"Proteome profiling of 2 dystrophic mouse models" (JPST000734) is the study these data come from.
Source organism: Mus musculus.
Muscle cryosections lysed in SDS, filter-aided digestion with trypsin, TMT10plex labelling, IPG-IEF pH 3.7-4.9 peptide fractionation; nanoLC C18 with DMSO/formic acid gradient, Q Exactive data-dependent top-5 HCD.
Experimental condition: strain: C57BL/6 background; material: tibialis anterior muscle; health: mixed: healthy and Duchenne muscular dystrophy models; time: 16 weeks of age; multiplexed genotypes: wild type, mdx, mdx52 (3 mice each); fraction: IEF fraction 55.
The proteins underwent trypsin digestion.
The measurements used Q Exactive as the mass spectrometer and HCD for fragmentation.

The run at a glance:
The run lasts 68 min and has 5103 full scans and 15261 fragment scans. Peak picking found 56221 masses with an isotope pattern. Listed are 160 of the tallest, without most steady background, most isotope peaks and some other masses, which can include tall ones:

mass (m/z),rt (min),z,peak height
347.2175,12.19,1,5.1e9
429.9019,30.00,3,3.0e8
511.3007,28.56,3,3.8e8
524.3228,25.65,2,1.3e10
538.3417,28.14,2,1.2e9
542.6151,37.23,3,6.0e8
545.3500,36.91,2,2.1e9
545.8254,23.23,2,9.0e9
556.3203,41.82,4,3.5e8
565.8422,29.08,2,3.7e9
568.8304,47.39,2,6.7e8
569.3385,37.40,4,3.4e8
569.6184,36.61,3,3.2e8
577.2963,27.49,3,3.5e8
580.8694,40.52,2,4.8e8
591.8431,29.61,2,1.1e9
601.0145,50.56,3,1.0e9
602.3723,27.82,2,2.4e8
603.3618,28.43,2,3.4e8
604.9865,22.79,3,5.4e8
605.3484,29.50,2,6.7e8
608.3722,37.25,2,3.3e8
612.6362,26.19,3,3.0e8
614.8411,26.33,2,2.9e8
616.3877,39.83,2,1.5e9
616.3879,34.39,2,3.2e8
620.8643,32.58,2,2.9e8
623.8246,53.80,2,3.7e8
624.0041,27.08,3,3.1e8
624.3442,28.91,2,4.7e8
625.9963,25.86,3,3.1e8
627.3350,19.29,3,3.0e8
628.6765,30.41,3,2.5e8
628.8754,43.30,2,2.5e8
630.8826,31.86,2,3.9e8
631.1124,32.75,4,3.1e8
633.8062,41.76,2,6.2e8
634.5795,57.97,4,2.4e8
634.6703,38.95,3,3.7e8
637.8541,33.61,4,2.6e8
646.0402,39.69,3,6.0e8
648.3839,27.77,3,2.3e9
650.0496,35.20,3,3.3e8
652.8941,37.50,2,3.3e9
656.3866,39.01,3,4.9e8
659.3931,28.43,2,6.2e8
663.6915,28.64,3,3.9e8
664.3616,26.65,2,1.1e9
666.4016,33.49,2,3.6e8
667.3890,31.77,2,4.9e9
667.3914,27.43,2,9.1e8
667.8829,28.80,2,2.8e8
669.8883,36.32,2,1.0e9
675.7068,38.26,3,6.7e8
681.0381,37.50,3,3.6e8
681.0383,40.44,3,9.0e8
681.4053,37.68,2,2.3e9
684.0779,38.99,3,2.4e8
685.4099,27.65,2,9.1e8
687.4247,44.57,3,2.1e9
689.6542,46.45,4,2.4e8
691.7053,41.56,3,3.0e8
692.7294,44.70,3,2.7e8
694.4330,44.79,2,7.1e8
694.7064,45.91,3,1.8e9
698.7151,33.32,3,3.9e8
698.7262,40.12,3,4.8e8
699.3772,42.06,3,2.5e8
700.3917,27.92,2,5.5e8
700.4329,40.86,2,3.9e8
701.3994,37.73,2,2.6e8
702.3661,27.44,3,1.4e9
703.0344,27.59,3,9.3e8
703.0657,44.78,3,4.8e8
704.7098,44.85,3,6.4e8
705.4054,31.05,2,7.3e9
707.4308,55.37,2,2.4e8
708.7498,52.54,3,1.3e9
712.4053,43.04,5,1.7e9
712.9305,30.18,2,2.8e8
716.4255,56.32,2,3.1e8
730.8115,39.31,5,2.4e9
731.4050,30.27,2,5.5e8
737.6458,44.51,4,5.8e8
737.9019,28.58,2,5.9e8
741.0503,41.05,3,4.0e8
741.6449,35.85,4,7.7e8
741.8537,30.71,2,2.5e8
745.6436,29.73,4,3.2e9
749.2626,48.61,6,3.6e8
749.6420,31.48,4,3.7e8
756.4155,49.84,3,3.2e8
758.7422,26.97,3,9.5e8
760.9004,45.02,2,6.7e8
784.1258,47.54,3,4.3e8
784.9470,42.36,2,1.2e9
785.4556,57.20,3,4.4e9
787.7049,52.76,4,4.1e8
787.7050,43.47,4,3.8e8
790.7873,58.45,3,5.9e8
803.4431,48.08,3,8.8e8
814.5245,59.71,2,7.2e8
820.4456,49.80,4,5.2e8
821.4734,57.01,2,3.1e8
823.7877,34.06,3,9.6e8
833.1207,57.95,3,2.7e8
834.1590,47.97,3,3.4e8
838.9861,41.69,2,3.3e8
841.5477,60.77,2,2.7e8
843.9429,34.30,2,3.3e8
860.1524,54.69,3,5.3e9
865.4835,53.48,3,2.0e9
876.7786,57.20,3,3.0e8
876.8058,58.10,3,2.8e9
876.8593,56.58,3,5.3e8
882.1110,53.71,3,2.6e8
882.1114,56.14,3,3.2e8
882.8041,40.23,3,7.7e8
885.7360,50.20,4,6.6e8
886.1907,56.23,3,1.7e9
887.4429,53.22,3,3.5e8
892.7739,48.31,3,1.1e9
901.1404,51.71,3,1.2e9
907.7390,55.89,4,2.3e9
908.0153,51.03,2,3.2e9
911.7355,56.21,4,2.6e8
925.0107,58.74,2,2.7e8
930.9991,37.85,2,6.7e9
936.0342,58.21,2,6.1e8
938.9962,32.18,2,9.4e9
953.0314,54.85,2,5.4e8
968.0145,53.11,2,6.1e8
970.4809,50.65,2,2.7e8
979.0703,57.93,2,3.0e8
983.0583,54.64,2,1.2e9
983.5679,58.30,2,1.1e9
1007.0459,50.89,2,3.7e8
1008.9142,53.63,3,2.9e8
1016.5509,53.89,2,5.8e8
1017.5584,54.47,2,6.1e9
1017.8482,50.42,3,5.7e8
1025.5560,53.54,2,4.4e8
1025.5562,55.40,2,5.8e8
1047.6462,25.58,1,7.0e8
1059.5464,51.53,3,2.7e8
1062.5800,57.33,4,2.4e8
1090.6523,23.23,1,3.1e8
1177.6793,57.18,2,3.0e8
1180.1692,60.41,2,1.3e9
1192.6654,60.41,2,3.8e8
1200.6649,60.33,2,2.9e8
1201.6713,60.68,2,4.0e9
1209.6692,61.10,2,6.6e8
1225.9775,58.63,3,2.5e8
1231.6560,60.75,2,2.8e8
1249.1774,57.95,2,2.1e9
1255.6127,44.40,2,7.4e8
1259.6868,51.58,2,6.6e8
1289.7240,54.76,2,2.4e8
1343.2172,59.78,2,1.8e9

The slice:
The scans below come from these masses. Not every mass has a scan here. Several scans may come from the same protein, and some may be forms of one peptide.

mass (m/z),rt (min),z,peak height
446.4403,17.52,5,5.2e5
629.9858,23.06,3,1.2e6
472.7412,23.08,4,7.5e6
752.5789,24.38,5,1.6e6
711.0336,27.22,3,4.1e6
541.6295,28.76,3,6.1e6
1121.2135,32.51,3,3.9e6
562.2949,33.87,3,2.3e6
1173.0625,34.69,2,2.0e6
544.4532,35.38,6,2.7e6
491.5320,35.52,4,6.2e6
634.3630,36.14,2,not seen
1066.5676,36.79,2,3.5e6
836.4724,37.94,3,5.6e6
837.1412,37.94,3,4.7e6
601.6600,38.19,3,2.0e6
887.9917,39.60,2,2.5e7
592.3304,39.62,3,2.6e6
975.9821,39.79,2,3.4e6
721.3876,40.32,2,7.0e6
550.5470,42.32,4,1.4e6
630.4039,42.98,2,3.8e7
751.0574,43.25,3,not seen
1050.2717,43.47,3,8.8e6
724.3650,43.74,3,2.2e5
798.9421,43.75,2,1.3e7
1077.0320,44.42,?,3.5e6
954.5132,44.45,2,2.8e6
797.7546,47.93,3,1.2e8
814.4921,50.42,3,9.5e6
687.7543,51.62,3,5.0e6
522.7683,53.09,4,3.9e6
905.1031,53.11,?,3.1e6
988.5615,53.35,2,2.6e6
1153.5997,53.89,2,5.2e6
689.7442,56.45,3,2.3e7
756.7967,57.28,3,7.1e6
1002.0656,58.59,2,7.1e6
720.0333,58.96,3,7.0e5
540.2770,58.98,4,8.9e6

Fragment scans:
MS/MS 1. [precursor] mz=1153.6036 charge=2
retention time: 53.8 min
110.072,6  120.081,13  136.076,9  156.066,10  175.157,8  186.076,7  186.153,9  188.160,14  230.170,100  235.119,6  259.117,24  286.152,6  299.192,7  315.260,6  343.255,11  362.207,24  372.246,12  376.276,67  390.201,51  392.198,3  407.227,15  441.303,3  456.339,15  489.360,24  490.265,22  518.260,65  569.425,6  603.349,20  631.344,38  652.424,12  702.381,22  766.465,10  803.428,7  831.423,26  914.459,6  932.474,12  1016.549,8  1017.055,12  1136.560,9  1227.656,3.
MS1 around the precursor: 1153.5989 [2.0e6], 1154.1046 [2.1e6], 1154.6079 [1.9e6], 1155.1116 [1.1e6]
Proposed sequence: [+229.1629]-C[+57.0215]QIAETFGFQENYIK[+229.1629] (very strong, 99%)
From: NEDD8 ultimate buster 1 (Nub1, P54729)
Identified fragments: 230.170 -> whole tag, 376.276 -> y1, 518.260 -> b2, 390.201 -> b1, 631.344 -> b3, 831.423 -> b5, 489.360 -> y2, 362.207 -> a1, 490.265 -> a2, 702.381 -> b4, 603.349 -> a3, 120.081 -> Imm-F, 932.474 -> b6, 652.424 -> y3, 766.465 -> y4, 1136.560 -> b8, 136.076 -> Imm-Y, 803.428 -> a5, 914.459 -> b6-18, 1227.656 -> y8

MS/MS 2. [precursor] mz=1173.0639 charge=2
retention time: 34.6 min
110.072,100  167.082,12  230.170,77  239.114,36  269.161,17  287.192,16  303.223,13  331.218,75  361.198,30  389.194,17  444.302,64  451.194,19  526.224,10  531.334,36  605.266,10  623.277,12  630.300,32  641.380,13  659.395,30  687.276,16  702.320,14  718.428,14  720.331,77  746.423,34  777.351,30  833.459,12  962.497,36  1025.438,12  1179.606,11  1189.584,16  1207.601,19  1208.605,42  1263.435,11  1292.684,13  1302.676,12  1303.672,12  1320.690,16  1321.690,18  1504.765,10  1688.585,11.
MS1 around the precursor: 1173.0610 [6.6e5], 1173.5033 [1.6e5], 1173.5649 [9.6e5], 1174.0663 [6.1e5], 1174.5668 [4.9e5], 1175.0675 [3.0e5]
Proposed sequence: [+229.1629]-TLSQSSESGTLPSGPP[+15.9949]GHTME (moderate, 65%); or [+229.1629]-TLSQSSESGTLPSGPPGHTM[+15.9949]E (very weak, 35%)
From: Protein NDRG2 (Ndrg2, Q9QYG0)
Identified fragments under the best match: 110.072 -> Imm-H, 230.170 -> whole tag, 331.218 -> b1, 444.302 -> b2, 239.114 -> internal HT, 531.334 -> b3, 962.497 -> b7, 746.423 -> b5, 659.395 -> b4, 1207.601 -> b10, 1321.690 -> b11 isotope, 1189.584 -> b10-18, 1320.690 -> b11, 687.276 -> y6, 718.428 -> a5, 303.223 -> a1, 1292.684 -> a11, 641.380 -> b4-18, 1303.672 -> b11-17, 833.459 -> b6, 1025.438 -> y10, 1302.676 -> b11-18, 1179.606 -> a10, 1504.765 -> b13

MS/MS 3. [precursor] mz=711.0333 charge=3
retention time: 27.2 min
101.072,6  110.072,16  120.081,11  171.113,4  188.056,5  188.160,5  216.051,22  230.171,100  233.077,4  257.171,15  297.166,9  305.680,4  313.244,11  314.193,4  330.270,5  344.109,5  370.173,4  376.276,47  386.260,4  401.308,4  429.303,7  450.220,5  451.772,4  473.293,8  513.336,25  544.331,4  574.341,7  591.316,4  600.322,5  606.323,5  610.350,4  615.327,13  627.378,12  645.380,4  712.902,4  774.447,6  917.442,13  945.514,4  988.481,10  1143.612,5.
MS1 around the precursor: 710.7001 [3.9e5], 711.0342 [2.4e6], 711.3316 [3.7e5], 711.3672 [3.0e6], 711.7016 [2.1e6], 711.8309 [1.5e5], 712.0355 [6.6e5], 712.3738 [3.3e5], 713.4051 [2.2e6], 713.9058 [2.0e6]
Proposed sequence: [+229.1629]-DQTDK[+100.0160]APTGNFNHK[+229.1629] (strong, 90%)
From: Leiomodin-3 (Lmod3, E9QA62)
Identified fragments: 230.171 -> whole tag, 376.276 -> y1, 513.336 -> y2, 110.072 -> Imm-H, 257.171 -> y2^2, 917.442 -> b5, 627.378 -> y3, 120.081 -> Imm-F, 988.481 -> b6, 101.072 -> Imm-Q, 774.447 -> y4, 1143.612 -> y8, 450.220 -> b5-18^2, 370.173 -> internal PTGN, 314.193 -> y3^2, 305.680 -> y3-17^2, 610.350 -> y3-17, 945.514 -> y6

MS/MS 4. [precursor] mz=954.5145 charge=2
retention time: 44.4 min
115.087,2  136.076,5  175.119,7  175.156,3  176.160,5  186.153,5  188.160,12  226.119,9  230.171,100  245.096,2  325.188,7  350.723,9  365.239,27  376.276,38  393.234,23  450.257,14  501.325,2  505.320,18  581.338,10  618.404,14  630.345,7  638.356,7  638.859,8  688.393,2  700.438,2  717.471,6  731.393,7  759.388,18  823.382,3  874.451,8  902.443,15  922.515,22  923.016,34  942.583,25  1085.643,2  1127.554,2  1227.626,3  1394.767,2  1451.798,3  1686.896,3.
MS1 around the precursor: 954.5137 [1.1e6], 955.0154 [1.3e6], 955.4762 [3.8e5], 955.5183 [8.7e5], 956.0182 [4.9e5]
Proposed sequence: [+229.1629]-YGPM[+15.9949]EE[+14.0157]PQVIEK[+229.1629] (strong, 85%); or [+229.1629]-YGP[+15.9949]MEE[+14.0157]PQVIEK[+229.1629] (very weak, 5%)
From: Phospholipid hydroperoxide glutathione peroxidase GPX4 (Gpx4, O70325)
Identified fragments under the best match: 230.171 -> whole tag, 376.276 -> y1, 923.016 -> precursor-64^2 isotope, 365.239 -> a1, 942.583 -> y6, 393.234 -> b1, 922.515 -> precursor-64^2, 505.320 -> y2, 759.388 -> b5-64, 902.443 -> b6-64, 450.257 -> b2, 618.404 -> y3, 325.188 -> internal PQV, 630.345 -> b4-64, 717.471 -> y4, 136.076 -> Imm-Y, 823.382 -> b5, 1451.798 -> y11-64, 1127.554 -> b8-64, 1394.767 -> y10-64, 1085.643 -> y7

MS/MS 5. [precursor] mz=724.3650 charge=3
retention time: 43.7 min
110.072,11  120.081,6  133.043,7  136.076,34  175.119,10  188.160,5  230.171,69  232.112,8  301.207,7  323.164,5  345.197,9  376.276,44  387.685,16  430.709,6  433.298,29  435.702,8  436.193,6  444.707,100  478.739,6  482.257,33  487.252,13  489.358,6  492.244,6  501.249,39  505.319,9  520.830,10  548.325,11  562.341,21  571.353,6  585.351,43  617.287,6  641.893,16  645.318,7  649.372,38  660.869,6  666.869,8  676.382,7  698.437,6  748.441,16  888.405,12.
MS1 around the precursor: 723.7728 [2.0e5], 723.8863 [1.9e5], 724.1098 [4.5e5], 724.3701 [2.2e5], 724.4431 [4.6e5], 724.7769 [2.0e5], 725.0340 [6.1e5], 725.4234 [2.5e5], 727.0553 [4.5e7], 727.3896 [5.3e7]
Proposed sequence: [+229.1629]-DHYENLYC[+57.0215]VVSGEK[+229.1629] (very strong, 99%)
From: Bifunctional peptidase and (3S)-lysyl hydroxylase Jmjd7 (Jmjd7, P0C872)
Identified fragments: 444.707 -> b5^2, 230.171 -> whole tag, 376.276 -> y1, 501.249 -> b6^2, 649.372 -> y4, 136.076 -> Imm-Y, 482.257 -> b2, 562.341 -> y3, 748.441 -> y5, 387.685 -> b4^2, 888.405 -> b5, 110.072 -> Imm-H, 345.197 -> b1, 505.319 -> y2, 435.702 -> b5-18^2, 645.318 -> b3, 133.043 -> Imm-C(cam), 436.193 -> b5-17^2, 492.244 -> b6-18^2, 323.164 -> b3^2

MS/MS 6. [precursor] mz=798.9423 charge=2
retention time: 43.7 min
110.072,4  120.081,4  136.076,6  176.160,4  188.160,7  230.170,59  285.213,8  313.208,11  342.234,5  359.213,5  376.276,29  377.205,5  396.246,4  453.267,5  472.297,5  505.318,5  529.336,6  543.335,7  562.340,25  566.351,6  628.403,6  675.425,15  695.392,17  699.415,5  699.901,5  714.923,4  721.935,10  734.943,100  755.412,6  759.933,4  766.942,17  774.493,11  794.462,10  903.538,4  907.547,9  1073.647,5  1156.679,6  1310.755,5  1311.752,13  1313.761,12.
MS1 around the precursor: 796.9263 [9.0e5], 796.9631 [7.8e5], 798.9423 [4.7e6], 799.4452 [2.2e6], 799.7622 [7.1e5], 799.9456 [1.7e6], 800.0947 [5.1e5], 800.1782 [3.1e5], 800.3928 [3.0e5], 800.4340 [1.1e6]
Proposed sequence: [+229.1629]-M[+15.9949]M[+15.9949]GLEVLGEK[+229.1629] (very strong, 99%)
From: RNA cytosine C(5)-methyltransferase NSUN2 (Nsun2, Q1HFZ0)
Identified fragments: 230.170 -> whole tag, 376.276 -> y1, 562.340 -> y3, 766.942 -> precursor-64^2, 675.425 -> y4, 774.493 -> y5, 1156.679 -> y9-64, 505.318 -> y2, 1073.647 -> y8, 377.205 -> b1, 903.538 -> y6

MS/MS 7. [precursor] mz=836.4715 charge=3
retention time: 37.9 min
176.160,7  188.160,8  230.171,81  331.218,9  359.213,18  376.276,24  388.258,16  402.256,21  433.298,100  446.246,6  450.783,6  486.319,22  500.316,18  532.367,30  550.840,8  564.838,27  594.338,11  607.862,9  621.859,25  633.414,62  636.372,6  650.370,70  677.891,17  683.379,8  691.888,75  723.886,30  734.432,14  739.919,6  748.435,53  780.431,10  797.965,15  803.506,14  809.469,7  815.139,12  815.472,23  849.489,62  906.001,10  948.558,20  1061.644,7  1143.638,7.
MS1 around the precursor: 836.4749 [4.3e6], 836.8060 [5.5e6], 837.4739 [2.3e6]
Proposed sequence: [+229.1629]-ESK[+229.1629]PVENGM[+15.9949]LVTDTVGK[+229.1629] (very strong, 99%)
From: Multidrug resistance-associated protein 1 (Abcc1, O35379)
Identified fragments: 433.298 -> y2, 230.171 -> whole tag, 650.370 -> b8^2, 633.414 -> y4, 849.489 -> y6, 748.435 -> y5, 723.886 -> b9^2, 532.367 -> y3, 564.838 -> b6^2, 621.859 -> b7^2, 376.276 -> y1, 815.472 -> precursor-64^3 isotope, 402.256 -> b3^2, 948.558 -> y7, 500.316 -> b5^2, 359.213 -> b1, 803.506 -> b3, 815.139 -> precursor-64^3, 780.431 -> b10^2, 331.218 -> a1, 1061.644 -> y8, 450.783 -> b4^2, 446.246 -> b2

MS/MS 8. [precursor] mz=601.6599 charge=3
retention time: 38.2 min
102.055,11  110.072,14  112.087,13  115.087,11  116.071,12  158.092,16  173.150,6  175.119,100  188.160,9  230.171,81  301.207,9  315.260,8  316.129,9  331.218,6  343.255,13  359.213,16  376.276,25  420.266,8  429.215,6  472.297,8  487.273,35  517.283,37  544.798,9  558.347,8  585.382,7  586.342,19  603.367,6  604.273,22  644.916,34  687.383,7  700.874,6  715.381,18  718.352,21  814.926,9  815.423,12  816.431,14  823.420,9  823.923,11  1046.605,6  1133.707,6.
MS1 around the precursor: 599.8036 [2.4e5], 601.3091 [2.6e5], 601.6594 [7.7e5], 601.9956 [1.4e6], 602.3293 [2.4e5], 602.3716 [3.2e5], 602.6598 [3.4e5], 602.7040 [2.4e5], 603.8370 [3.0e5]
Proposed sequence: [+229.1629]-EQVETLRPW[+31.9898]IDR (strong, 90%)
From: Dystonin (Dst, Q91ZU6)
Identified fragments: 175.119 -> y1, 230.171 -> whole tag, 487.273 -> b2, 604.273 -> y4-17, 718.352 -> y5, 586.342 -> b3, 715.381 -> b4, 359.213 -> b1, 158.092 -> y1-17, 816.431 -> b5, 112.087 -> Imm-R-17, 815.423 -> b11^2 isotope, 102.055 -> Imm-E, 316.129 -> internal PW[+31.9898], 544.798 -> y8^2, 814.926 -> b11^2, 558.347 -> a3, 687.383 -> a4, 331.218 -> a1, 700.874 -> b9^2, 429.215 -> y6-17^2

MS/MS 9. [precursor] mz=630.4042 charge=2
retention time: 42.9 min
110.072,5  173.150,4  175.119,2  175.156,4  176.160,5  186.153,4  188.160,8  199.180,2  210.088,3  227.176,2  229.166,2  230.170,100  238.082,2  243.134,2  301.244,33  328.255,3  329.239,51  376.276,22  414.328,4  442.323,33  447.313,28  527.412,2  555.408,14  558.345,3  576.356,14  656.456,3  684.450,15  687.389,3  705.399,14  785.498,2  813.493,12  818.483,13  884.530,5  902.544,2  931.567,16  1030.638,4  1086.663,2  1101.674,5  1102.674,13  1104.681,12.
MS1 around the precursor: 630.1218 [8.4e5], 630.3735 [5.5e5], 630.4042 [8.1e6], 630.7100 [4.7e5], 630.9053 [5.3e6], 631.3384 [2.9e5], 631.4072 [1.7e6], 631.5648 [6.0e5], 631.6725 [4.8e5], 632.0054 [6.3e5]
Proposed sequence: [+229.1629]-VLLEEAK[+229.1629] (very strong, 99%)
From: Cysteine--tRNA ligase, cytoplasmic (Cars1, Q9ER72)
Identified fragments: 230.170 -> whole tag, 329.239 -> b1, 301.244 -> a1, 442.323 -> b2, 447.313 -> y2, 376.276 -> y1, 931.567 -> y6, 684.450 -> b4, 705.399 -> y4, 576.356 -> y3, 555.408 -> b3, 818.483 -> y5, 813.493 -> b5, 884.530 -> b6, 414.328 -> a2, 687.389 -> y4-18, 558.345 -> y3-18, 656.456 -> a4, 527.412 -> a3, 785.498 -> a5, 199.180 -> internal LL-28, 243.134 -> internal LE, 227.176 -> internal LL

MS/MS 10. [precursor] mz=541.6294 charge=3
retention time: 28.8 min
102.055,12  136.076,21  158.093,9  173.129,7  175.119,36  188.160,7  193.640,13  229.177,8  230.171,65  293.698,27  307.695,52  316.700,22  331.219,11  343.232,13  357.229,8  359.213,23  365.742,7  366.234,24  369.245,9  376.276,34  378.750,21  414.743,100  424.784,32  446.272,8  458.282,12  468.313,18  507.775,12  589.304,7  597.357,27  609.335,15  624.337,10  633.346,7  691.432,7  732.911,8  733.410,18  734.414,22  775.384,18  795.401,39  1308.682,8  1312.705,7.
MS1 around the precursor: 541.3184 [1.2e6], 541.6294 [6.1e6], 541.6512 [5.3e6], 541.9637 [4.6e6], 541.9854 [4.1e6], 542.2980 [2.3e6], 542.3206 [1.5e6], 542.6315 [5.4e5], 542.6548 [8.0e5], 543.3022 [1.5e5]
Proposed sequence: [+229.1629]-RVEVN[+0.9840]GEYATVR (very strong, 99%)
From: Tubulin-specific chaperone E (Tbce, Q8CIV8)
Identified fragments: 414.743 -> b5^2, 230.171 -> whole tag, 307.695 -> b3^2, 795.401 -> y7, 175.119 -> y1, 597.357 -> b3-17, 136.076 -> Imm-Y, 468.313 -> b2-17, 609.335 -> y5, 193.640 -> b1^2, 102.055 -> Imm-E, 507.775 -> b7^2, 158.093 -> y1-17, 446.272 -> y4, 357.229 -> b4^2, 589.304 -> b8^2

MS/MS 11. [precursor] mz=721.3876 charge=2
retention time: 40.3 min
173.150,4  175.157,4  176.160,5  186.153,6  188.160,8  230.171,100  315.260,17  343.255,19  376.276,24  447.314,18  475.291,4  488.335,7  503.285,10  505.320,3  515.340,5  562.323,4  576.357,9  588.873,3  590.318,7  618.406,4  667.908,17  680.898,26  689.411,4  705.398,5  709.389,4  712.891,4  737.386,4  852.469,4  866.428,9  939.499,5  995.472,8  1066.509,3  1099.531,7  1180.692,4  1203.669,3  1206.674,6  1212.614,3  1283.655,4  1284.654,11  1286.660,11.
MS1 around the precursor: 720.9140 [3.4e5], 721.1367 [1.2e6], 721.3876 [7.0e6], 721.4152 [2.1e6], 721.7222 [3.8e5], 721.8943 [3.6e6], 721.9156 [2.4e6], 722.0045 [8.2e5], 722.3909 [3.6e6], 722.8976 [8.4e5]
Proposed sequence: [+229.1629]-IC[+57.0215]SFEEAK[+229.1629] (strong, 90%)
From: Serine/threonine-protein phosphatase 2B catalytic subunit beta isoform (Ppp3cb, P48453)
Identified fragments: 230.171 -> whole tag, 376.276 -> y1, 343.255 -> b1, 447.314 -> y2, 315.260 -> a1, 503.285 -> b2, 576.357 -> y3, 866.428 -> b5, 995.472 -> b6, 590.318 -> b3, 1099.531 -> y7, 705.398 -> y4, 939.499 -> y6, 737.386 -> b4, 562.323 -> a3, 852.469 -> y5, 709.389 -> a4, 475.291 -> a2, 1066.509 -> b7

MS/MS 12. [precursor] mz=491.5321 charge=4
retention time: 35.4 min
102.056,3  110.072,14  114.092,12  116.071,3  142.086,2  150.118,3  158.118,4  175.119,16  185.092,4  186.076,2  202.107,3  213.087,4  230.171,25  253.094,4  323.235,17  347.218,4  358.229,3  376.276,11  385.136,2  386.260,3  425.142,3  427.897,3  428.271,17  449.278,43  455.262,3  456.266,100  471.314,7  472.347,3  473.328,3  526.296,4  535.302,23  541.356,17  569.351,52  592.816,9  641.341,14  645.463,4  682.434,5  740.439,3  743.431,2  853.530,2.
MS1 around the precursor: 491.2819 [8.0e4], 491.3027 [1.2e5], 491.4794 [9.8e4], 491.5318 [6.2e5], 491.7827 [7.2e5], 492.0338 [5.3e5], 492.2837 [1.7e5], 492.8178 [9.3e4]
Proposed sequence: [+229.1629]-PEILPDGDHDLK[+229.1629]R (very strong, 99%)
From: Fructose-bisphosphate aldolase A (Aldoa, P05064) (or a close relative)
Identified fragments: 456.266 -> b2, 569.351 -> b3, 449.278 -> y5^2, 230.171 -> whole tag, 535.302 -> y7^2, 323.235 -> y3^2, 428.271 -> a2, 541.356 -> a3, 175.119 -> y1, 110.072 -> Imm-H, 641.341 -> y9^2, 592.816 -> y8^2, 682.434 -> b4, 185.092 -> internal PD-28, 253.094 -> internal DH, 645.463 -> y3, 526.296 -> y7-18^2, 213.087 -> internal PD, 102.056 -> Imm-E, 427.897 -> y9^3, 425.142 -> internal DGDH, 385.136 -> internal PDGD

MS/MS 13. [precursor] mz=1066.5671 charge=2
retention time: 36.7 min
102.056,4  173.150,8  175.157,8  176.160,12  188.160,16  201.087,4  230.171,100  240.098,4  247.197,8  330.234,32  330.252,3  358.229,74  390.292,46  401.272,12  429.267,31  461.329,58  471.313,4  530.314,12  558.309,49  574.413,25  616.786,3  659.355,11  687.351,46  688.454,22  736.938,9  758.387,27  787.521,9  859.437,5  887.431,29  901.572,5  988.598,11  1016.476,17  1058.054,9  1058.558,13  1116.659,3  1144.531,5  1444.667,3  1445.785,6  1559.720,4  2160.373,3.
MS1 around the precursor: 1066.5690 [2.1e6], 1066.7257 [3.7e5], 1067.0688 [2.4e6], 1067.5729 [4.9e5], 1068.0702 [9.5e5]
Proposed sequence: [+229.1629]-QREDQ[+0.9840]EQLQEEIK[+229.1629] (very weak, 35%)
From: A-kinase anchor protein 9 (Akap9, Q70FJ1), if the peptide is right
Identified fragments: 230.171 -> whole tag, 358.229 -> b1, 330.234 -> a1, 887.431 -> b5, 758.387 -> b4, 1016.476 -> b6, 1058.558 -> precursor-17^2 isotope, 988.598 -> y6, 1058.054 -> precursor-17^2, 1144.531 -> b7, 859.437 -> a5, 102.056 -> Imm-E, 1116.659 -> y7

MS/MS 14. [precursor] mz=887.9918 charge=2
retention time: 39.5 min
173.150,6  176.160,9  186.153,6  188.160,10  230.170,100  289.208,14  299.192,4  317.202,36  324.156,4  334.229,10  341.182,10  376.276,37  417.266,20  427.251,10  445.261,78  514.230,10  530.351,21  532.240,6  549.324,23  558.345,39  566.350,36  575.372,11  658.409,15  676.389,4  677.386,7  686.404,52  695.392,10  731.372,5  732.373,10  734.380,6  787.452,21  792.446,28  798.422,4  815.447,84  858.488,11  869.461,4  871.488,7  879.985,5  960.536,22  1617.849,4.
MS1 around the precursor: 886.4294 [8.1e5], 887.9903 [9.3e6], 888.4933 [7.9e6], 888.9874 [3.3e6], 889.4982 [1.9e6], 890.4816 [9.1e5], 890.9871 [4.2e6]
Proposed sequence: [+229.1629]-SQLQEAPPEW[+3.9949]K[+229.1629] (strong, 90%)
From: Fibrinogen alpha chain (Fga, E9PV24)
Identified fragments: 230.170 -> whole tag, 815.447 -> b5, 445.261 -> b2, 686.404 -> b4, 558.345 -> b3, 376.276 -> y1, 566.350 -> y2, 317.202 -> b1, 792.446 -> y4, 549.324 -> y2-17, 960.536 -> y6, 530.351 -> a3, 787.452 -> a5, 417.266 -> a2, 658.409 -> a4, 289.208 -> a1, 514.230 -> internal PPEW[+3.9949], 427.251 -> b2-18, 695.392 -> y3, 871.488 -> y5-18, 677.386 -> y3-18, 869.461 -> b6-17, 798.422 -> b5-17, 324.156 -> internal PPE

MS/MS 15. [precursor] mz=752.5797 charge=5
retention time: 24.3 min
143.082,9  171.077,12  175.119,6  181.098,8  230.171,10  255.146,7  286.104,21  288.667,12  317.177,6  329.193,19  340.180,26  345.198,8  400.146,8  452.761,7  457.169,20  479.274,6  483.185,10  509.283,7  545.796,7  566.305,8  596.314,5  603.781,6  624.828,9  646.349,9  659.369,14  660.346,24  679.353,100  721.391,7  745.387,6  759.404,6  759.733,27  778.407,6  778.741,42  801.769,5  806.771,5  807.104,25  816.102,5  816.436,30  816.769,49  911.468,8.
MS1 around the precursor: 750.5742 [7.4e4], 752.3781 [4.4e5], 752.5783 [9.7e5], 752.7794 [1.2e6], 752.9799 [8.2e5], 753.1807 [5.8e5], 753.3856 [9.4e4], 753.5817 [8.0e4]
Proposed sequence: no reliable match

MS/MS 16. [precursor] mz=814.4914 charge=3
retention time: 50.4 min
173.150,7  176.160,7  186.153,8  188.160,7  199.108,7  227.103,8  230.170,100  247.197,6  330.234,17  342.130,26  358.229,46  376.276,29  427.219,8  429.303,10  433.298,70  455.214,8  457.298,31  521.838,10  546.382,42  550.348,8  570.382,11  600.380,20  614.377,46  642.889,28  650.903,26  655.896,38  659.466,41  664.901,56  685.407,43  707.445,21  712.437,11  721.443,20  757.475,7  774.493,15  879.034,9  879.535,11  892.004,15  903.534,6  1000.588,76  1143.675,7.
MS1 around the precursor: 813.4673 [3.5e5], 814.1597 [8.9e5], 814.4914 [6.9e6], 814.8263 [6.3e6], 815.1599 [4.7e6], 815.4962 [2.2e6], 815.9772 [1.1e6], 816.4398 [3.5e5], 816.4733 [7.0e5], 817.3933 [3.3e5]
Proposed sequence: [+229.1629]-QVIDK[+229.1629]GQTIPEDILGK[+229.1629] (very strong, 99%)
From: Dual specificity mitogen-activated protein kinase kinase 6 (Map2k6, P70236)
Identified fragments: 230.170 -> whole tag, 1000.588 -> y7, 433.298 -> y2, 664.901 -> b8^2, 614.377 -> b7^2, 358.229 -> b1, 685.407 -> b4, 546.382 -> y3, 659.466 -> y4, 655.896 -> b8-18^2, 457.298 -> b2, 376.276 -> y1, 342.130 -> internal PED, 721.443 -> b9^2, 330.234 -> y4^2, 892.004 -> b12^2, 774.493 -> y5, 570.382 -> b3, 712.437 -> b9-18^2, 879.535 -> y12^2 isotope, 521.838 -> b5^2, 429.303 -> a2, 879.034 -> y12^2, 227.103 -> internal PE, 455.214 -> internal IPED, 550.348 -> b6^2, 199.108 -> internal PE-28, 903.534 -> y6

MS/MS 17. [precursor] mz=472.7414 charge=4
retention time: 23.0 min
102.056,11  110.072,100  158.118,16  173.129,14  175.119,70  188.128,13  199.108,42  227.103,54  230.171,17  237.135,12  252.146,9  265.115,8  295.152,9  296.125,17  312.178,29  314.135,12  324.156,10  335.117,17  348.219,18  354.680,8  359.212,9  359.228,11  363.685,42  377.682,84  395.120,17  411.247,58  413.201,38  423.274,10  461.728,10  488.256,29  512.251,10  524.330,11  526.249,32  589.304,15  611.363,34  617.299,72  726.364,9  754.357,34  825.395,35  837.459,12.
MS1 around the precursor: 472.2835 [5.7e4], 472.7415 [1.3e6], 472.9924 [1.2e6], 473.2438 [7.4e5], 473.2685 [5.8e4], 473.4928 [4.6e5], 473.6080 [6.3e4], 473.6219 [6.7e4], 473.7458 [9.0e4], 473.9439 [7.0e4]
Proposed sequence: [+229.1629]-EEEHAPEPESIVHR (very strong, 99%)
From: Cardiomyopathy-associated protein 5 (Cmya5, E9QLJ0)
Identified fragments: 110.072 -> Imm-H, 377.682 -> b4^2, 617.299 -> b3, 175.119 -> y1, 411.247 -> y3, 227.103 -> internal PE, 199.108 -> internal PE-28, 413.201 -> b5^2, 825.395 -> b5, 611.363 -> y5, 754.357 -> b4, 526.249 -> b7^2, 312.178 -> y2, 488.256 -> b2, 296.125 -> internal PES-18, 230.171 -> whole tag, 589.304 -> a3, 314.135 -> internal PES, 237.135 -> internal VH, 837.459 -> y7, 524.330 -> y4, 102.056 -> Imm-E, 461.728 -> b6^2, 324.156 -> internal PEP, 726.364 -> a4, 295.152 -> y2-17, 359.212 -> b1

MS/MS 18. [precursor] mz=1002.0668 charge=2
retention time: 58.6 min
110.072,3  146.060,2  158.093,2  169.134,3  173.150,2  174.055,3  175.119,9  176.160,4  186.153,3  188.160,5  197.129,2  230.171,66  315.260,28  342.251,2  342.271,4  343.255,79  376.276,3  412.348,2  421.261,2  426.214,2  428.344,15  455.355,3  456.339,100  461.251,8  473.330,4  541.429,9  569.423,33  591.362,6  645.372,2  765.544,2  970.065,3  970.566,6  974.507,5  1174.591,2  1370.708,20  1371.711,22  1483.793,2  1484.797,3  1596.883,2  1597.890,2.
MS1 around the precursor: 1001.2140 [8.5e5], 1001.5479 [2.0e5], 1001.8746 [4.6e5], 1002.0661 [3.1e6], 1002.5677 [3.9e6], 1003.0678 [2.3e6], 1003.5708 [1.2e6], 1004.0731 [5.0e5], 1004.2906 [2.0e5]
Proposed sequence: [+229.1629]-LLIPVAEGM[+15.9949]NEIW[+3.9949]LR (weak, 40%)
From: Fermitin family homolog 2 (Fermt2, Q8CIB5), if the peptide is right
Identified fragments: 456.339 -> b2, 343.255 -> b1, 230.171 -> whole tag, 569.423 -> b3, 315.260 -> a1, 1371.711 -> y12-64 isotope, 1370.708 -> y12-64, 428.344 -> a2, 541.429 -> a3, 175.119 -> y1, 461.251 -> y3-17, 591.362 -> y4, 970.566 -> precursor-64^2 isotope, 974.507 -> y8-64, 1484.797 -> y13-64 isotope, 169.134 -> internal PV-28, 970.065 -> precursor-64^2, 197.129 -> internal PV, 765.544 -> b5, 1174.591 -> y10-64, 158.093 -> y1-17, 1483.793 -> y13-64, 1597.890 -> y14-64 isotope, 1596.883 -> y14-64

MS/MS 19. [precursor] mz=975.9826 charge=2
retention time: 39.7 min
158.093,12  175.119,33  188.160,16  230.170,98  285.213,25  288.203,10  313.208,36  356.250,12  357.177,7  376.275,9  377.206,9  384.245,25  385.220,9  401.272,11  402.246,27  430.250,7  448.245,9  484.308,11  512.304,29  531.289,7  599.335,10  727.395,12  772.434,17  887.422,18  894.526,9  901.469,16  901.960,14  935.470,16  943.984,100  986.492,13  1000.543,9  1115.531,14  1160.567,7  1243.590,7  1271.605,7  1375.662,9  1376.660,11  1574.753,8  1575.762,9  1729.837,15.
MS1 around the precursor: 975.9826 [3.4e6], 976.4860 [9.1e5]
Proposed sequence: [+229.1629]-M[+15.9949]AQSQC[+57.0215]VEQLENLR (very strong, 99%)
From: MAP3K7 C-terminal-like protein (Map3k7cl, P58500)
Identified fragments: 943.984 -> precursor-64^2, 230.170 -> whole tag, 175.119 -> y1, 512.304 -> b3-64, 402.246 -> y3, 384.245 -> b2-64, 887.422 -> b6-64, 772.434 -> y6, 901.469 -> y7, 1115.531 -> b8-64, 986.492 -> b7-64, 727.395 -> b5-64, 158.093 -> y1-17, 1376.660 -> y11 isotope, 599.335 -> b4-64, 288.203 -> y2, 1375.662 -> y11, 385.220 -> y3-17, 377.206 -> b1, 448.245 -> b2, 1000.543 -> y8, 1575.762 -> y13 isotope, 1574.753 -> y13, 1271.605 -> y10-17, 357.177 -> internal VEQ, 531.289 -> y4, 1243.590 -> b9-64, 1160.567 -> y9

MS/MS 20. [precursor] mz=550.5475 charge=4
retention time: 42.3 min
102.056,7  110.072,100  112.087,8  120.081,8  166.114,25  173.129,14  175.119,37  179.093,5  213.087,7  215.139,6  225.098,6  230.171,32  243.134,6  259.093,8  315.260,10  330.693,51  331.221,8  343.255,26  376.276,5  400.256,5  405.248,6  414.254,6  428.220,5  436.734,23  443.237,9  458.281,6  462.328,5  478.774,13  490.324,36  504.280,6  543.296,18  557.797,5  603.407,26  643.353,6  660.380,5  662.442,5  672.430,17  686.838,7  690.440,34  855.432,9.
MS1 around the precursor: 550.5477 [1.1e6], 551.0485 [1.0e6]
Proposed sequence: [+229.1629]-IFLSHEELEPDSIERR (very strong, 99%)
From: Multidrug resistance-associated protein 1 (Abcc1, O35379)
Identified fragments: 110.072 -> Imm-H, 330.693 -> y5^2, 175.119 -> y1, 490.324 -> b2, 690.440 -> b4, 230.171 -> whole tag, 343.255 -> b1, 603.407 -> b3, 166.114 -> y2^2, 436.734 -> y7^2, 543.296 -> b7^2, 672.430 -> b4-18, 478.774 -> b6^2, 315.260 -> a1, 443.237 -> y3-17, 855.432 -> y14^2, 331.221 -> y2, 112.087 -> Imm-R-17, 259.093 -> internal EE, 120.081 -> Imm-F, 213.087 -> internal PD, 686.838 -> y11^2, 102.056 -> Imm-E, 643.353 -> y5-17, 414.254 -> b5^2, 215.139 -> internal EL-28, 405.248 -> b5-18^2, 243.134 -> internal EL, 225.098 -> internal SH, 662.442 -> a4, 557.797 -> y9^2, 660.380 -> y5, 462.328 -> a2, 428.220 -> y7-17^2

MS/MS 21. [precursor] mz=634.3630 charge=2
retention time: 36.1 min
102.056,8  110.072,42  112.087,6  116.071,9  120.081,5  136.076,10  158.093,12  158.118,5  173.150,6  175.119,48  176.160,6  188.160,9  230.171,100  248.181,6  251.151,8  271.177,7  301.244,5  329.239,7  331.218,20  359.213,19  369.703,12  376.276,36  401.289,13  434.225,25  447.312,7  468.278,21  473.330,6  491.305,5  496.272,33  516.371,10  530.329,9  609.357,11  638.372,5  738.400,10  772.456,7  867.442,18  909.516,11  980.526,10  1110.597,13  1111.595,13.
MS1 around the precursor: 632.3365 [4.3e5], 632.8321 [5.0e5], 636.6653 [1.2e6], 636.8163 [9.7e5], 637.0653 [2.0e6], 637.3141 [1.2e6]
Proposed sequence: [+229.1629]-EHIEELLR (very strong, 99%)
From: COP9 signalosome complex subunit 2 (Cops2, P61202)
Identified fragments: 230.171 -> whole tag, 175.119 -> y1, 110.072 -> Imm-H, 496.272 -> b2, 434.225 -> b5^2, 468.278 -> a2, 331.218 -> a1, 359.213 -> b1, 867.442 -> b5, 401.289 -> y3, 369.703 -> b4^2, 158.093 -> y1-17, 909.516 -> y7, 609.357 -> b3, 738.400 -> b4, 980.526 -> b6, 530.329 -> y4, 251.151 -> internal HI, 102.056 -> Imm-E, 271.177 -> y2-17, 772.456 -> y6, 112.087 -> Imm-R-17

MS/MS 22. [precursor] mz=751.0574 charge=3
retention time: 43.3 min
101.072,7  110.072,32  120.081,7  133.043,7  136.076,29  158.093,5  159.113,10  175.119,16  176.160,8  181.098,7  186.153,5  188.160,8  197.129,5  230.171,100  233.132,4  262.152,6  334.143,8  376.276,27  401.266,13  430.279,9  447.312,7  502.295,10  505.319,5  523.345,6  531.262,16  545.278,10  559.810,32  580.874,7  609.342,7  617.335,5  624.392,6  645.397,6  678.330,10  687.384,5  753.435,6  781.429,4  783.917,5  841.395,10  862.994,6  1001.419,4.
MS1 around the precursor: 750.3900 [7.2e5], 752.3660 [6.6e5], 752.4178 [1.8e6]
Proposed sequence: none found

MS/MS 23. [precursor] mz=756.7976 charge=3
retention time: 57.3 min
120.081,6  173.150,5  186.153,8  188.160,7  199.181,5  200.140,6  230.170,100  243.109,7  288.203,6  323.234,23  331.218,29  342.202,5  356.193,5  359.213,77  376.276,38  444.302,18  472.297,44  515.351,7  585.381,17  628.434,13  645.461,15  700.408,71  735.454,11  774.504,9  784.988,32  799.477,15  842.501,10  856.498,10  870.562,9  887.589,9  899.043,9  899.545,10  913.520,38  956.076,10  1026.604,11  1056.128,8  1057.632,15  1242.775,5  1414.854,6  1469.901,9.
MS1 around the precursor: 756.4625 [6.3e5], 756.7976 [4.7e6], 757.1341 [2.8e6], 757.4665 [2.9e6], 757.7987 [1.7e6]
Proposed sequence: [+229.1629]-EIIDVGGIQNLIELRK[+229.1629] (very strong, 99%)
From: Ankyrin repeat domain-containing protein 2 (Ankrd2, Q9WV06)
Identified fragments: 230.170 -> whole tag, 359.213 -> b1, 700.408 -> b4, 472.297 -> b2, 913.520 -> b7, 376.276 -> y1, 784.988 -> y12^2, 331.218 -> a1, 323.234 -> y3^2, 444.302 -> y5^2, 585.381 -> b3, 799.477 -> b5, 645.461 -> y3, 628.434 -> y3-17, 1026.604 -> b8, 735.454 -> y11^2, 899.545 -> y14^2 isotope, 856.498 -> b6, 842.501 -> y13^2, 1469.901 -> y11, 887.589 -> y5, 870.562 -> y5-17, 899.043 -> y14^2, 774.504 -> y4, 515.351 -> y2-17, 243.109 -> internal QN, 1242.775 -> y8, 342.202 -> internal IID, 356.193 -> internal IQN

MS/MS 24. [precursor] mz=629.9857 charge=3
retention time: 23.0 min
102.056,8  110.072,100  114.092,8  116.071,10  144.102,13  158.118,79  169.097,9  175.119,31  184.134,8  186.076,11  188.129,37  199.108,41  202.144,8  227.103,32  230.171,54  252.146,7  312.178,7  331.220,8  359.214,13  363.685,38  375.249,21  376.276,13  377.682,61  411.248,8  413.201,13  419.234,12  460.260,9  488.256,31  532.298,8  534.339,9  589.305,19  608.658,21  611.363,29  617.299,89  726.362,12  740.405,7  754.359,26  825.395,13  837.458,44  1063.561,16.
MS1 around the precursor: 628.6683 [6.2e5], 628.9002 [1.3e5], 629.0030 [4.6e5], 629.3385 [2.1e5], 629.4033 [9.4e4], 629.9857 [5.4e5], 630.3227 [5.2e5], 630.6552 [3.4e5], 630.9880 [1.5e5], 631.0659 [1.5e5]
The same neutral mass as scan 17, at another charge and at about the same time. Recurring here: that scan's b4^2, b5, b5^2, y1, y2, y3, y5 and y7.
Proposed sequence: [+229.1629]-EEEHAPEPESIVHR (very strong, 99%)
From: Cardiomyopathy-associated protein 5 (Cmya5, E9QLJ0)
Identified fragments: 110.072 -> Imm-H, 617.299 -> b3, 377.682 -> b4^2, 230.171 -> whole tag, 837.458 -> y7, 199.108 -> internal PE-28, 227.103 -> internal PE, 175.119 -> y1, 488.256 -> b2, 611.363 -> y5, 754.359 -> b4, 589.305 -> a3, 1063.561 -> y9, 825.395 -> b5, 359.214 -> b1, 413.201 -> b5^2, 419.234 -> y7^2, 726.362 -> a4, 460.260 -> a2, 169.097 -> internal AP, 102.056 -> Imm-E, 331.220 -> a1, 411.248 -> y3, 312.178 -> y2, 740.405 -> y6

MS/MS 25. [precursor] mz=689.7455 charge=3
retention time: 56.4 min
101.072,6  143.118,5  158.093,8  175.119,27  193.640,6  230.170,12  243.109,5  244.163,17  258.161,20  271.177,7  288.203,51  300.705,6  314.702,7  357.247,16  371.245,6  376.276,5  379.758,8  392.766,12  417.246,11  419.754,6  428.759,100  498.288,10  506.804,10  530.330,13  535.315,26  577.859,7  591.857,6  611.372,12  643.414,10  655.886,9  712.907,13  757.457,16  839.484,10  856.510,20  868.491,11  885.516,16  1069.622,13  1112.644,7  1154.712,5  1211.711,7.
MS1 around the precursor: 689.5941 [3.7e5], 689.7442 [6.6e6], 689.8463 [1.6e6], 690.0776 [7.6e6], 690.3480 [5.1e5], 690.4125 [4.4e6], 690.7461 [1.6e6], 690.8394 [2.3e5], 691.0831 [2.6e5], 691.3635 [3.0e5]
Proposed sequence: [+229.1629]-REIIDVGGIQNLIELR (very strong, 99%)
From: Ankyrin repeat domain-containing protein 2 (Ankrd2, Q9WV06)
Identified fragments: 428.759 -> b5^2, 288.203 -> y2, 175.119 -> y1, 535.315 -> b8^2, 856.510 -> b5, 258.161 -> b2^2, 757.457 -> y6, 885.516 -> y7, 530.330 -> y4, 1069.622 -> b8, 712.907 -> b11^2, 611.372 -> b3-17, 230.170 -> whole tag, 868.491 -> y7-17, 417.246 -> y3, 506.804 -> b7^2, 498.288 -> b2-17, 839.484 -> b5-17, 643.414 -> y5, 655.886 -> b10^2, 158.093 -> y1-17, 1112.644 -> y10, 314.702 -> b3^2, 1211.711 -> y11, 271.177 -> y2-17, 193.640 -> b1^2, 591.857 -> b9^2, 371.245 -> b4^2, 419.754 -> b5-18^2, 101.072 -> Imm-Q, 243.109 -> internal QN

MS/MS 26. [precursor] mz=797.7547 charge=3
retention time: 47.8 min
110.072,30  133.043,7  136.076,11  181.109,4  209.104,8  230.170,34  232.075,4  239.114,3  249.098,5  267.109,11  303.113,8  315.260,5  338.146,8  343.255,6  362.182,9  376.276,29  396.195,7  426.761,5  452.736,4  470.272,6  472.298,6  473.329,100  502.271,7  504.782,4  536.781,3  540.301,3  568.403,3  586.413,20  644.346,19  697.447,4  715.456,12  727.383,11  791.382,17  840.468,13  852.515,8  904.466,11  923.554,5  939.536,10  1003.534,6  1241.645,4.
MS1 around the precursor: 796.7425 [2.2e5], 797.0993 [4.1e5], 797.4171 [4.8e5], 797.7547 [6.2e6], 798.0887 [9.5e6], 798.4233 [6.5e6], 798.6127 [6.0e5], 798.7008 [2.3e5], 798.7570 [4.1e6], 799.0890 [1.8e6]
Proposed sequence: [+229.1629]-IEGDM[+15.9949]IVC[+57.0215]AAYAHELPK[+229.1629] (very strong, 99%)
From: Large ribosomal subunit protein uL18 (Rpl5, P47962)
Identified fragments: 473.329 -> y2, 230.170 -> whole tag, 110.072 -> Imm-H, 376.276 -> y1, 586.413 -> y3, 644.346 -> b4, 791.382 -> b5, 840.468 -> b6-64, 715.456 -> y4, 904.466 -> b6, 267.109 -> internal HE, 727.383 -> b5-64, 136.076 -> Imm-Y, 939.536 -> b7-64, 303.113 -> internal C[+57.0215]AA, 338.146 -> internal AHE, 209.104 -> internal AH, 852.515 -> y5, 133.043 -> Imm-C(cam), 343.255 -> b1, 1003.534 -> b7, 472.298 -> b2, 923.554 -> y6, 315.260 -> a1, 249.098 -> internal HE-18, 426.761 -> y5^2, 697.447 -> y4-18, 181.109 -> internal AH-28, 1241.645 -> b10-64, 232.075 -> internal C[+57.0215]A, 568.403 -> y3-18, 239.114 -> internal HE-28

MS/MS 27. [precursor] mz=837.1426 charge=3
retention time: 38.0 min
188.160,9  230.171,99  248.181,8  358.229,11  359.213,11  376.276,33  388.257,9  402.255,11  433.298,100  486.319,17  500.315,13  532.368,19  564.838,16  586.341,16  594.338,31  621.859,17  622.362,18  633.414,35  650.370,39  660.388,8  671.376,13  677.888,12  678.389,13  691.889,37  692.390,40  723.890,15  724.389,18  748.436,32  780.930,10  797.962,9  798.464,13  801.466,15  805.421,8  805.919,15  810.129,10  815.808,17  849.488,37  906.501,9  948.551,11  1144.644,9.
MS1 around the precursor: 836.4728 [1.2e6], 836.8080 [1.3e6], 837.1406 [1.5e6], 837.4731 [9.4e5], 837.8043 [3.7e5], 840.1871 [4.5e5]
Proposed sequence: [+229.1629]-ESK[+229.1629]PVENGM[+15.9949]LVTDTVGK[+229.1629] via the M+2 peak (very strong, 99%)
From: Multidrug resistance-associated protein 1 (Abcc1, O35379)
Identified fragments: 433.298 -> y2, 230.171 -> whole tag, 650.370 -> b8^2, 849.488 -> y6, 633.414 -> y4, 376.276 -> y1, 748.436 -> y5, 532.368 -> y3, 724.389 -> b9^2 isotope, 622.362 -> b7^2 isotope, 621.859 -> b7^2, 564.838 -> b6^2, 723.890 -> b9^2, 500.315 -> b5^2, 359.213 -> b1, 948.551 -> y7, 402.255 -> b3^2

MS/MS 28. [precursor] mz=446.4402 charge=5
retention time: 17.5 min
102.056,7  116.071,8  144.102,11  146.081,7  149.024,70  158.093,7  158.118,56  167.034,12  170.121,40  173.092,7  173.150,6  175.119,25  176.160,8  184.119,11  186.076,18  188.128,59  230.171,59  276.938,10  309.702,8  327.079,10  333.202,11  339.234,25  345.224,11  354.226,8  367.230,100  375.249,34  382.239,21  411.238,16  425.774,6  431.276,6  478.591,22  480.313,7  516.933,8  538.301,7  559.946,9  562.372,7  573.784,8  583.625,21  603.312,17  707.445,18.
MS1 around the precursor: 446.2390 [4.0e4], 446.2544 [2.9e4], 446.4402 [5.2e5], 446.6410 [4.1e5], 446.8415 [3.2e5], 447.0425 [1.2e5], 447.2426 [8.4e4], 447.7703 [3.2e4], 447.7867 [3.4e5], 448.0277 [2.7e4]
Proposed sequence: [+229.1629]-HIAEDSDRK[+229.1629]DEEVAR (moderate, 75%)
Identified fragments: 367.230 -> b1, 230.171 -> whole tag, 175.119 -> y1, 339.234 -> a1, 478.591 -> y10^3, 583.625 -> y13^3, 603.312 -> y5, 411.238 -> y8^3, 345.224 -> y3, 184.119 -> b1^2, 559.946 -> y12^3, 516.933 -> y11^3, 158.093 -> y1-17, 102.056 -> Imm-E, 538.301 -> y7^2, 480.313 -> b2

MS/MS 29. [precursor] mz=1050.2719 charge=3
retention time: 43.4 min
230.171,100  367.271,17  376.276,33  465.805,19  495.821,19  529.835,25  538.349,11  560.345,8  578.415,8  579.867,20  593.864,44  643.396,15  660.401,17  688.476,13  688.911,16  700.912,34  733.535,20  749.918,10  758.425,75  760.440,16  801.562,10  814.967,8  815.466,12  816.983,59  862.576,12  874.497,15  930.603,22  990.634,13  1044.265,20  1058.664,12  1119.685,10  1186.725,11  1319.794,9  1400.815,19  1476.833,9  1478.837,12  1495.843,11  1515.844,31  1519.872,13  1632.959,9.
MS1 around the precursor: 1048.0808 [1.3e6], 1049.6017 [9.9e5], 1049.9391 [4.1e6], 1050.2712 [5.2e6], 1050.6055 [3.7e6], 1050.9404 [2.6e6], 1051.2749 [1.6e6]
Proposed sequence: unassigned

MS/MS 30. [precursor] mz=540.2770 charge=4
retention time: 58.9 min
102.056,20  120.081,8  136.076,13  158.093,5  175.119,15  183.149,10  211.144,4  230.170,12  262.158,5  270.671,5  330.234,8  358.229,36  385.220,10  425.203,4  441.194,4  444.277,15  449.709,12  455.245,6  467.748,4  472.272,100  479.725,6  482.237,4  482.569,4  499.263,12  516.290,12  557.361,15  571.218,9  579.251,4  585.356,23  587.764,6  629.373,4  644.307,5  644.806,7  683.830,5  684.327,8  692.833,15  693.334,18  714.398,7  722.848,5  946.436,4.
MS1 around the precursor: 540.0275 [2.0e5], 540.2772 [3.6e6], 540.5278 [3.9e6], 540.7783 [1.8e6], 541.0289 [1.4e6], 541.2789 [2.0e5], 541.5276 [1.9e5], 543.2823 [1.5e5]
Proposed sequence: [+229.1629]-QNLEPLFEQYINNLR and a potassium ion in place of a proton (+37.956 Da), position not fixed by the fragments (strong, 90%)
From: Keratin, type II cytoskeletal 5 (KRT5, P13647, Homo sapiens) (or a close relative), a common contaminant
Identified fragments: 472.272 -> b2, 358.229 -> b1, 585.356 -> b3, 102.056 -> Imm-E, 175.119 -> y1, 557.361 -> a3, 444.277 -> a2, 136.076 -> Imm-Y, 230.170 -> whole tag, 499.263 -> y4-17, 516.290 -> y4, 385.220 -> y3-17, 183.149 -> internal PL-28, 330.234 -> a1, 120.081 -> Imm-F, 714.398 -> b4, 455.245 -> b2-17, 722.848 -> y11^2, 158.093 -> y1-17, 629.373 -> y5, 211.144 -> internal PL

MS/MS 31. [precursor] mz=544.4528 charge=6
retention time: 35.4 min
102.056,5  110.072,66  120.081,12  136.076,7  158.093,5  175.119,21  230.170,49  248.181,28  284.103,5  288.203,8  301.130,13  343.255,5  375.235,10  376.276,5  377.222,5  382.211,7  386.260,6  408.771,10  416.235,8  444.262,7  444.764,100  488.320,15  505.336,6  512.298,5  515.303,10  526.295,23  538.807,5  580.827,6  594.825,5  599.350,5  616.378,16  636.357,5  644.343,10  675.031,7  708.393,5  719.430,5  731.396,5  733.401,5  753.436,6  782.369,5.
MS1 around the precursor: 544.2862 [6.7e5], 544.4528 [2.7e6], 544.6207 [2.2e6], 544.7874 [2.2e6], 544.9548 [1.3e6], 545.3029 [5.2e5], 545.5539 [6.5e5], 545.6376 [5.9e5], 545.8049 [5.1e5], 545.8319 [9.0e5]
Proposed sequence: [+229.1629]-ADK[+229.1629]DYHFK[+229.1629]VDN[+0.9840]DENEHQLSLR (weak, 45%); or [+229.1629]-ADK[+229.1629]DYHFK[+229.1629]VDNDEN[+0.9840]EHQLSLR (weak, 40%)
From: Nucleophosmin (Npm1, Q61937)
Identified fragments under the best match: 444.764 -> b4^2, 110.072 -> Imm-H, 230.170 -> whole tag, 526.295 -> b5^2, 175.119 -> y1, 616.378 -> y5, 488.320 -> y4, 301.130 -> internal YH, 120.081 -> Imm-F, 375.235 -> y3, 416.235 -> b2, 288.203 -> y2, 136.076 -> Imm-Y, 753.436 -> y6, 505.336 -> internal FK[+229.1629], 158.093 -> y1-17, 599.350 -> y5-17, 102.056 -> Imm-E, 594.825 -> b6^2, 377.222 -> y6^2, 719.430 -> internal FK[+229.1629]VD, 636.357 -> b10^3

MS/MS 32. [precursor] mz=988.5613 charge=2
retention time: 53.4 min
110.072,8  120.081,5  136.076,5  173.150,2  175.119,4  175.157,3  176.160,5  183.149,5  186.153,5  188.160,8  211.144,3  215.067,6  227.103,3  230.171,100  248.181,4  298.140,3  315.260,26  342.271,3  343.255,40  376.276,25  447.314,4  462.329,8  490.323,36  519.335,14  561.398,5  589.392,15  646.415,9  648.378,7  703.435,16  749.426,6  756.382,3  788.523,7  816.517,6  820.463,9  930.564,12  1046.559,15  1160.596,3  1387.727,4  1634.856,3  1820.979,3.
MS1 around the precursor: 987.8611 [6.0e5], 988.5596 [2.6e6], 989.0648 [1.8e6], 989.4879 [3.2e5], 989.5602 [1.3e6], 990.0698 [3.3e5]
Proposed sequence: [+229.1629]-IFVGGLNPEATEE[+14.0157]K[+229.1629] (strong, 90%)
From: Heterogeneous nuclear ribonucleoprotein A/B (Hnrnpab, Q99020)
Identified fragments: 230.171 -> whole tag, 343.255 -> b1, 490.323 -> b2, 315.260 -> a1, 376.276 -> y1, 703.435 -> b5, 589.392 -> b3, 1046.559 -> y7, 519.335 -> y2, 930.564 -> b7, 820.463 -> y5, 646.415 -> b4, 462.329 -> a2, 788.523 -> a6, 648.378 -> y3, 816.517 -> b6, 749.426 -> y4, 120.081 -> Imm-F, 561.398 -> a3, 1387.727 -> y11, 1160.596 -> y8, 227.103 -> internal PE, 298.140 -> internal PEA

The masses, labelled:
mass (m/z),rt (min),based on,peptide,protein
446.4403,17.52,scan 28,[+229.1629]-HIAEDSDRK[+229.1629]DEEVAR (uncertain),-
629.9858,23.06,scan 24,[+229.1629]-EEEHAPEPESIVHR,Cmya5
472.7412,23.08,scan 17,[+229.1629]-EEEHAPEPESIVHR,Cmya5
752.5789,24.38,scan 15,unknown,-
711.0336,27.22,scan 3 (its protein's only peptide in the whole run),[+229.1629]-DQTDK[+100.0160]APTGNFNHK[+229.1629],Lmod3 (rests on one peptide)
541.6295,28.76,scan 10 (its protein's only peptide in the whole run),[+229.1629]-RVEVN[+0.9840]GEYATVR,Tbce (rests on one peptide)
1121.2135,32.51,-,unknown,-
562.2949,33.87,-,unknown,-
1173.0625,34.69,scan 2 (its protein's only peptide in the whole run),[+229.1629]-TLSQSSESGTLPSGPP[+15.9949]GHTME (site uncertain),Ndrg2 (rests on one peptide)
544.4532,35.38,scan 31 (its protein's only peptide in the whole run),[+229.1629]-ADK[+229.1629]DYHFK[+229.1629]VDN[+0.9840]DENEHQLSLR (site uncertain),Npm1 (rests on one peptide)
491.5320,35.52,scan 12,[+229.1629]-PEILPDGDHDLK[+229.1629]R,Aldoa (or a close relative)
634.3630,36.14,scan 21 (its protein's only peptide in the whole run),[+229.1629]-EHIEELLR,Cops2 (rests on one peptide)
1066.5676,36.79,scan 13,[+229.1629]-QREDQ[+0.9840]EQLQEEIK[+229.1629] (only a guess),"Akap9, if the peptide is right"
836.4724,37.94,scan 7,[+229.1629]-ESK[+229.1629]PVENGM[+15.9949]LVTDTVGK[+229.1629],Abcc1
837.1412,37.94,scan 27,[+229.1629]-ESK[+229.1629]PVENGM[+15.9949]LVTDTVGK[+229.1629] via the M+2 peak,Abcc1
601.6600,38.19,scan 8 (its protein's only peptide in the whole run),[+229.1629]-EQVETLRPW[+31.9898]IDR,Dst (rests on one peptide)
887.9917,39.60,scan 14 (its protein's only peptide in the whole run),[+229.1629]-SQLQEAPPEW[+3.9949]K[+229.1629],Fga (rests on one peptide)
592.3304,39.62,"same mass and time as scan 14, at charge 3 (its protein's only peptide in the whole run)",[+229.1629]-SQLQEAPPEW[+3.9949]K[+229.1629],Fga (rests on one peptide)
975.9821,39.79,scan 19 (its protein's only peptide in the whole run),[+229.1629]-M[+15.9949]AQSQC[+57.0215]VEQLENLR,Map3k7cl (rests on one peptide)
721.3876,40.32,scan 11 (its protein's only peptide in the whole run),[+229.1629]-IC[+57.0215]SFEEAK[+229.1629],Ppp3cb (rests on one peptide)
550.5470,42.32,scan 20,[+229.1629]-IFLSHEELEPDSIERR,Abcc1
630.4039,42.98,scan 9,[+229.1629]-VLLEEAK[+229.1629],Cars1
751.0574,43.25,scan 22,unknown,-
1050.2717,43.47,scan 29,unknown,-
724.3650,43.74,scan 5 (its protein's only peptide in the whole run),[+229.1629]-DHYENLYC[+57.0215]VVSGEK[+229.1629],Jmjd7 (rests on one peptide)
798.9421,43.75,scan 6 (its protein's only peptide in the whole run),[+229.1629]-M[+15.9949]M[+15.9949]GLEVLGEK[+229.1629],Nsun2 (rests on one peptide)
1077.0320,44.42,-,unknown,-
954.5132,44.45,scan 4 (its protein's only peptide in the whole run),[+229.1629]-YGPM[+15.9949]EE[+14.0157]PQVIEK[+229.1629] (site uncertain),Gpx4 (rests on one peptide)
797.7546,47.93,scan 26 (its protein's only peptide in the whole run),[+229.1629]-IEGDM[+15.9949]IVC[+57.0215]AAYAHELPK[+229.1629],Rpl5 (rests on one peptide)
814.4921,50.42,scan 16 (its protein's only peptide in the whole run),[+229.1629]-QVIDK[+229.1629]GQTIPEDILGK[+229.1629],Map2k6 (rests on one peptide)
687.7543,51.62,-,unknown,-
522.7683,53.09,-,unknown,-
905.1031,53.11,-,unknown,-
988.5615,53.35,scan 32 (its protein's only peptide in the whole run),[+229.1629]-IFVGGLNPEATEE[+14.0157]K[+229.1629],Hnrnpab (rests on one peptide)
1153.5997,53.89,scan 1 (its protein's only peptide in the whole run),[+229.1629]-C[+57.0215]QIAETFGFQENYIK[+229.1629],Nub1 (rests on one peptide)
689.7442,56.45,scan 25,[+229.1629]-REIIDVGGIQNLIELR,Ankrd2
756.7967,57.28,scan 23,[+229.1629]-EIIDVGGIQNLIELRK[+229.1629],Ankrd2
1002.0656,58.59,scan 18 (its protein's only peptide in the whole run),[+229.1629]-LLIPVAEGM[+15.9949]NEIW[+3.9949]LR (only a guess),"Fermt2, if the peptide is right (rests on one peptide)"
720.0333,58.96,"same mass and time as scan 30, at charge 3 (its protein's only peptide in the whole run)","[+229.1629]-QNLEPLFEQYINNLR plus a potassium ion in place of a proton (+37.956 Da), site not determined","KRT5 of Homo sapiens (or a close relative), a contaminant (rests on one peptide)"
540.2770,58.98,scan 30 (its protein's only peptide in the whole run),"[+229.1629]-QNLEPLFEQYINNLR, carrying a potassium ion in place of a proton (+37.956 Da) at an undetermined site","KRT5 of Homo sapiens (or a close relative), a contaminant (rests on one peptide)"

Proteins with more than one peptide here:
- Scans 7, 20 and 27: 2 peptides of Multidrug resistance-associated protein 1 (Abcc1, O35379). These scans cover residues 619-634 and 889-905 of its 1528 residues.
- Scans 23 and 25: 2 peptides of Ankyrin repeat domain-containing protein 2 (Ankrd2, Q9WV06). These scans cover residues 73-89 of its 328 residues.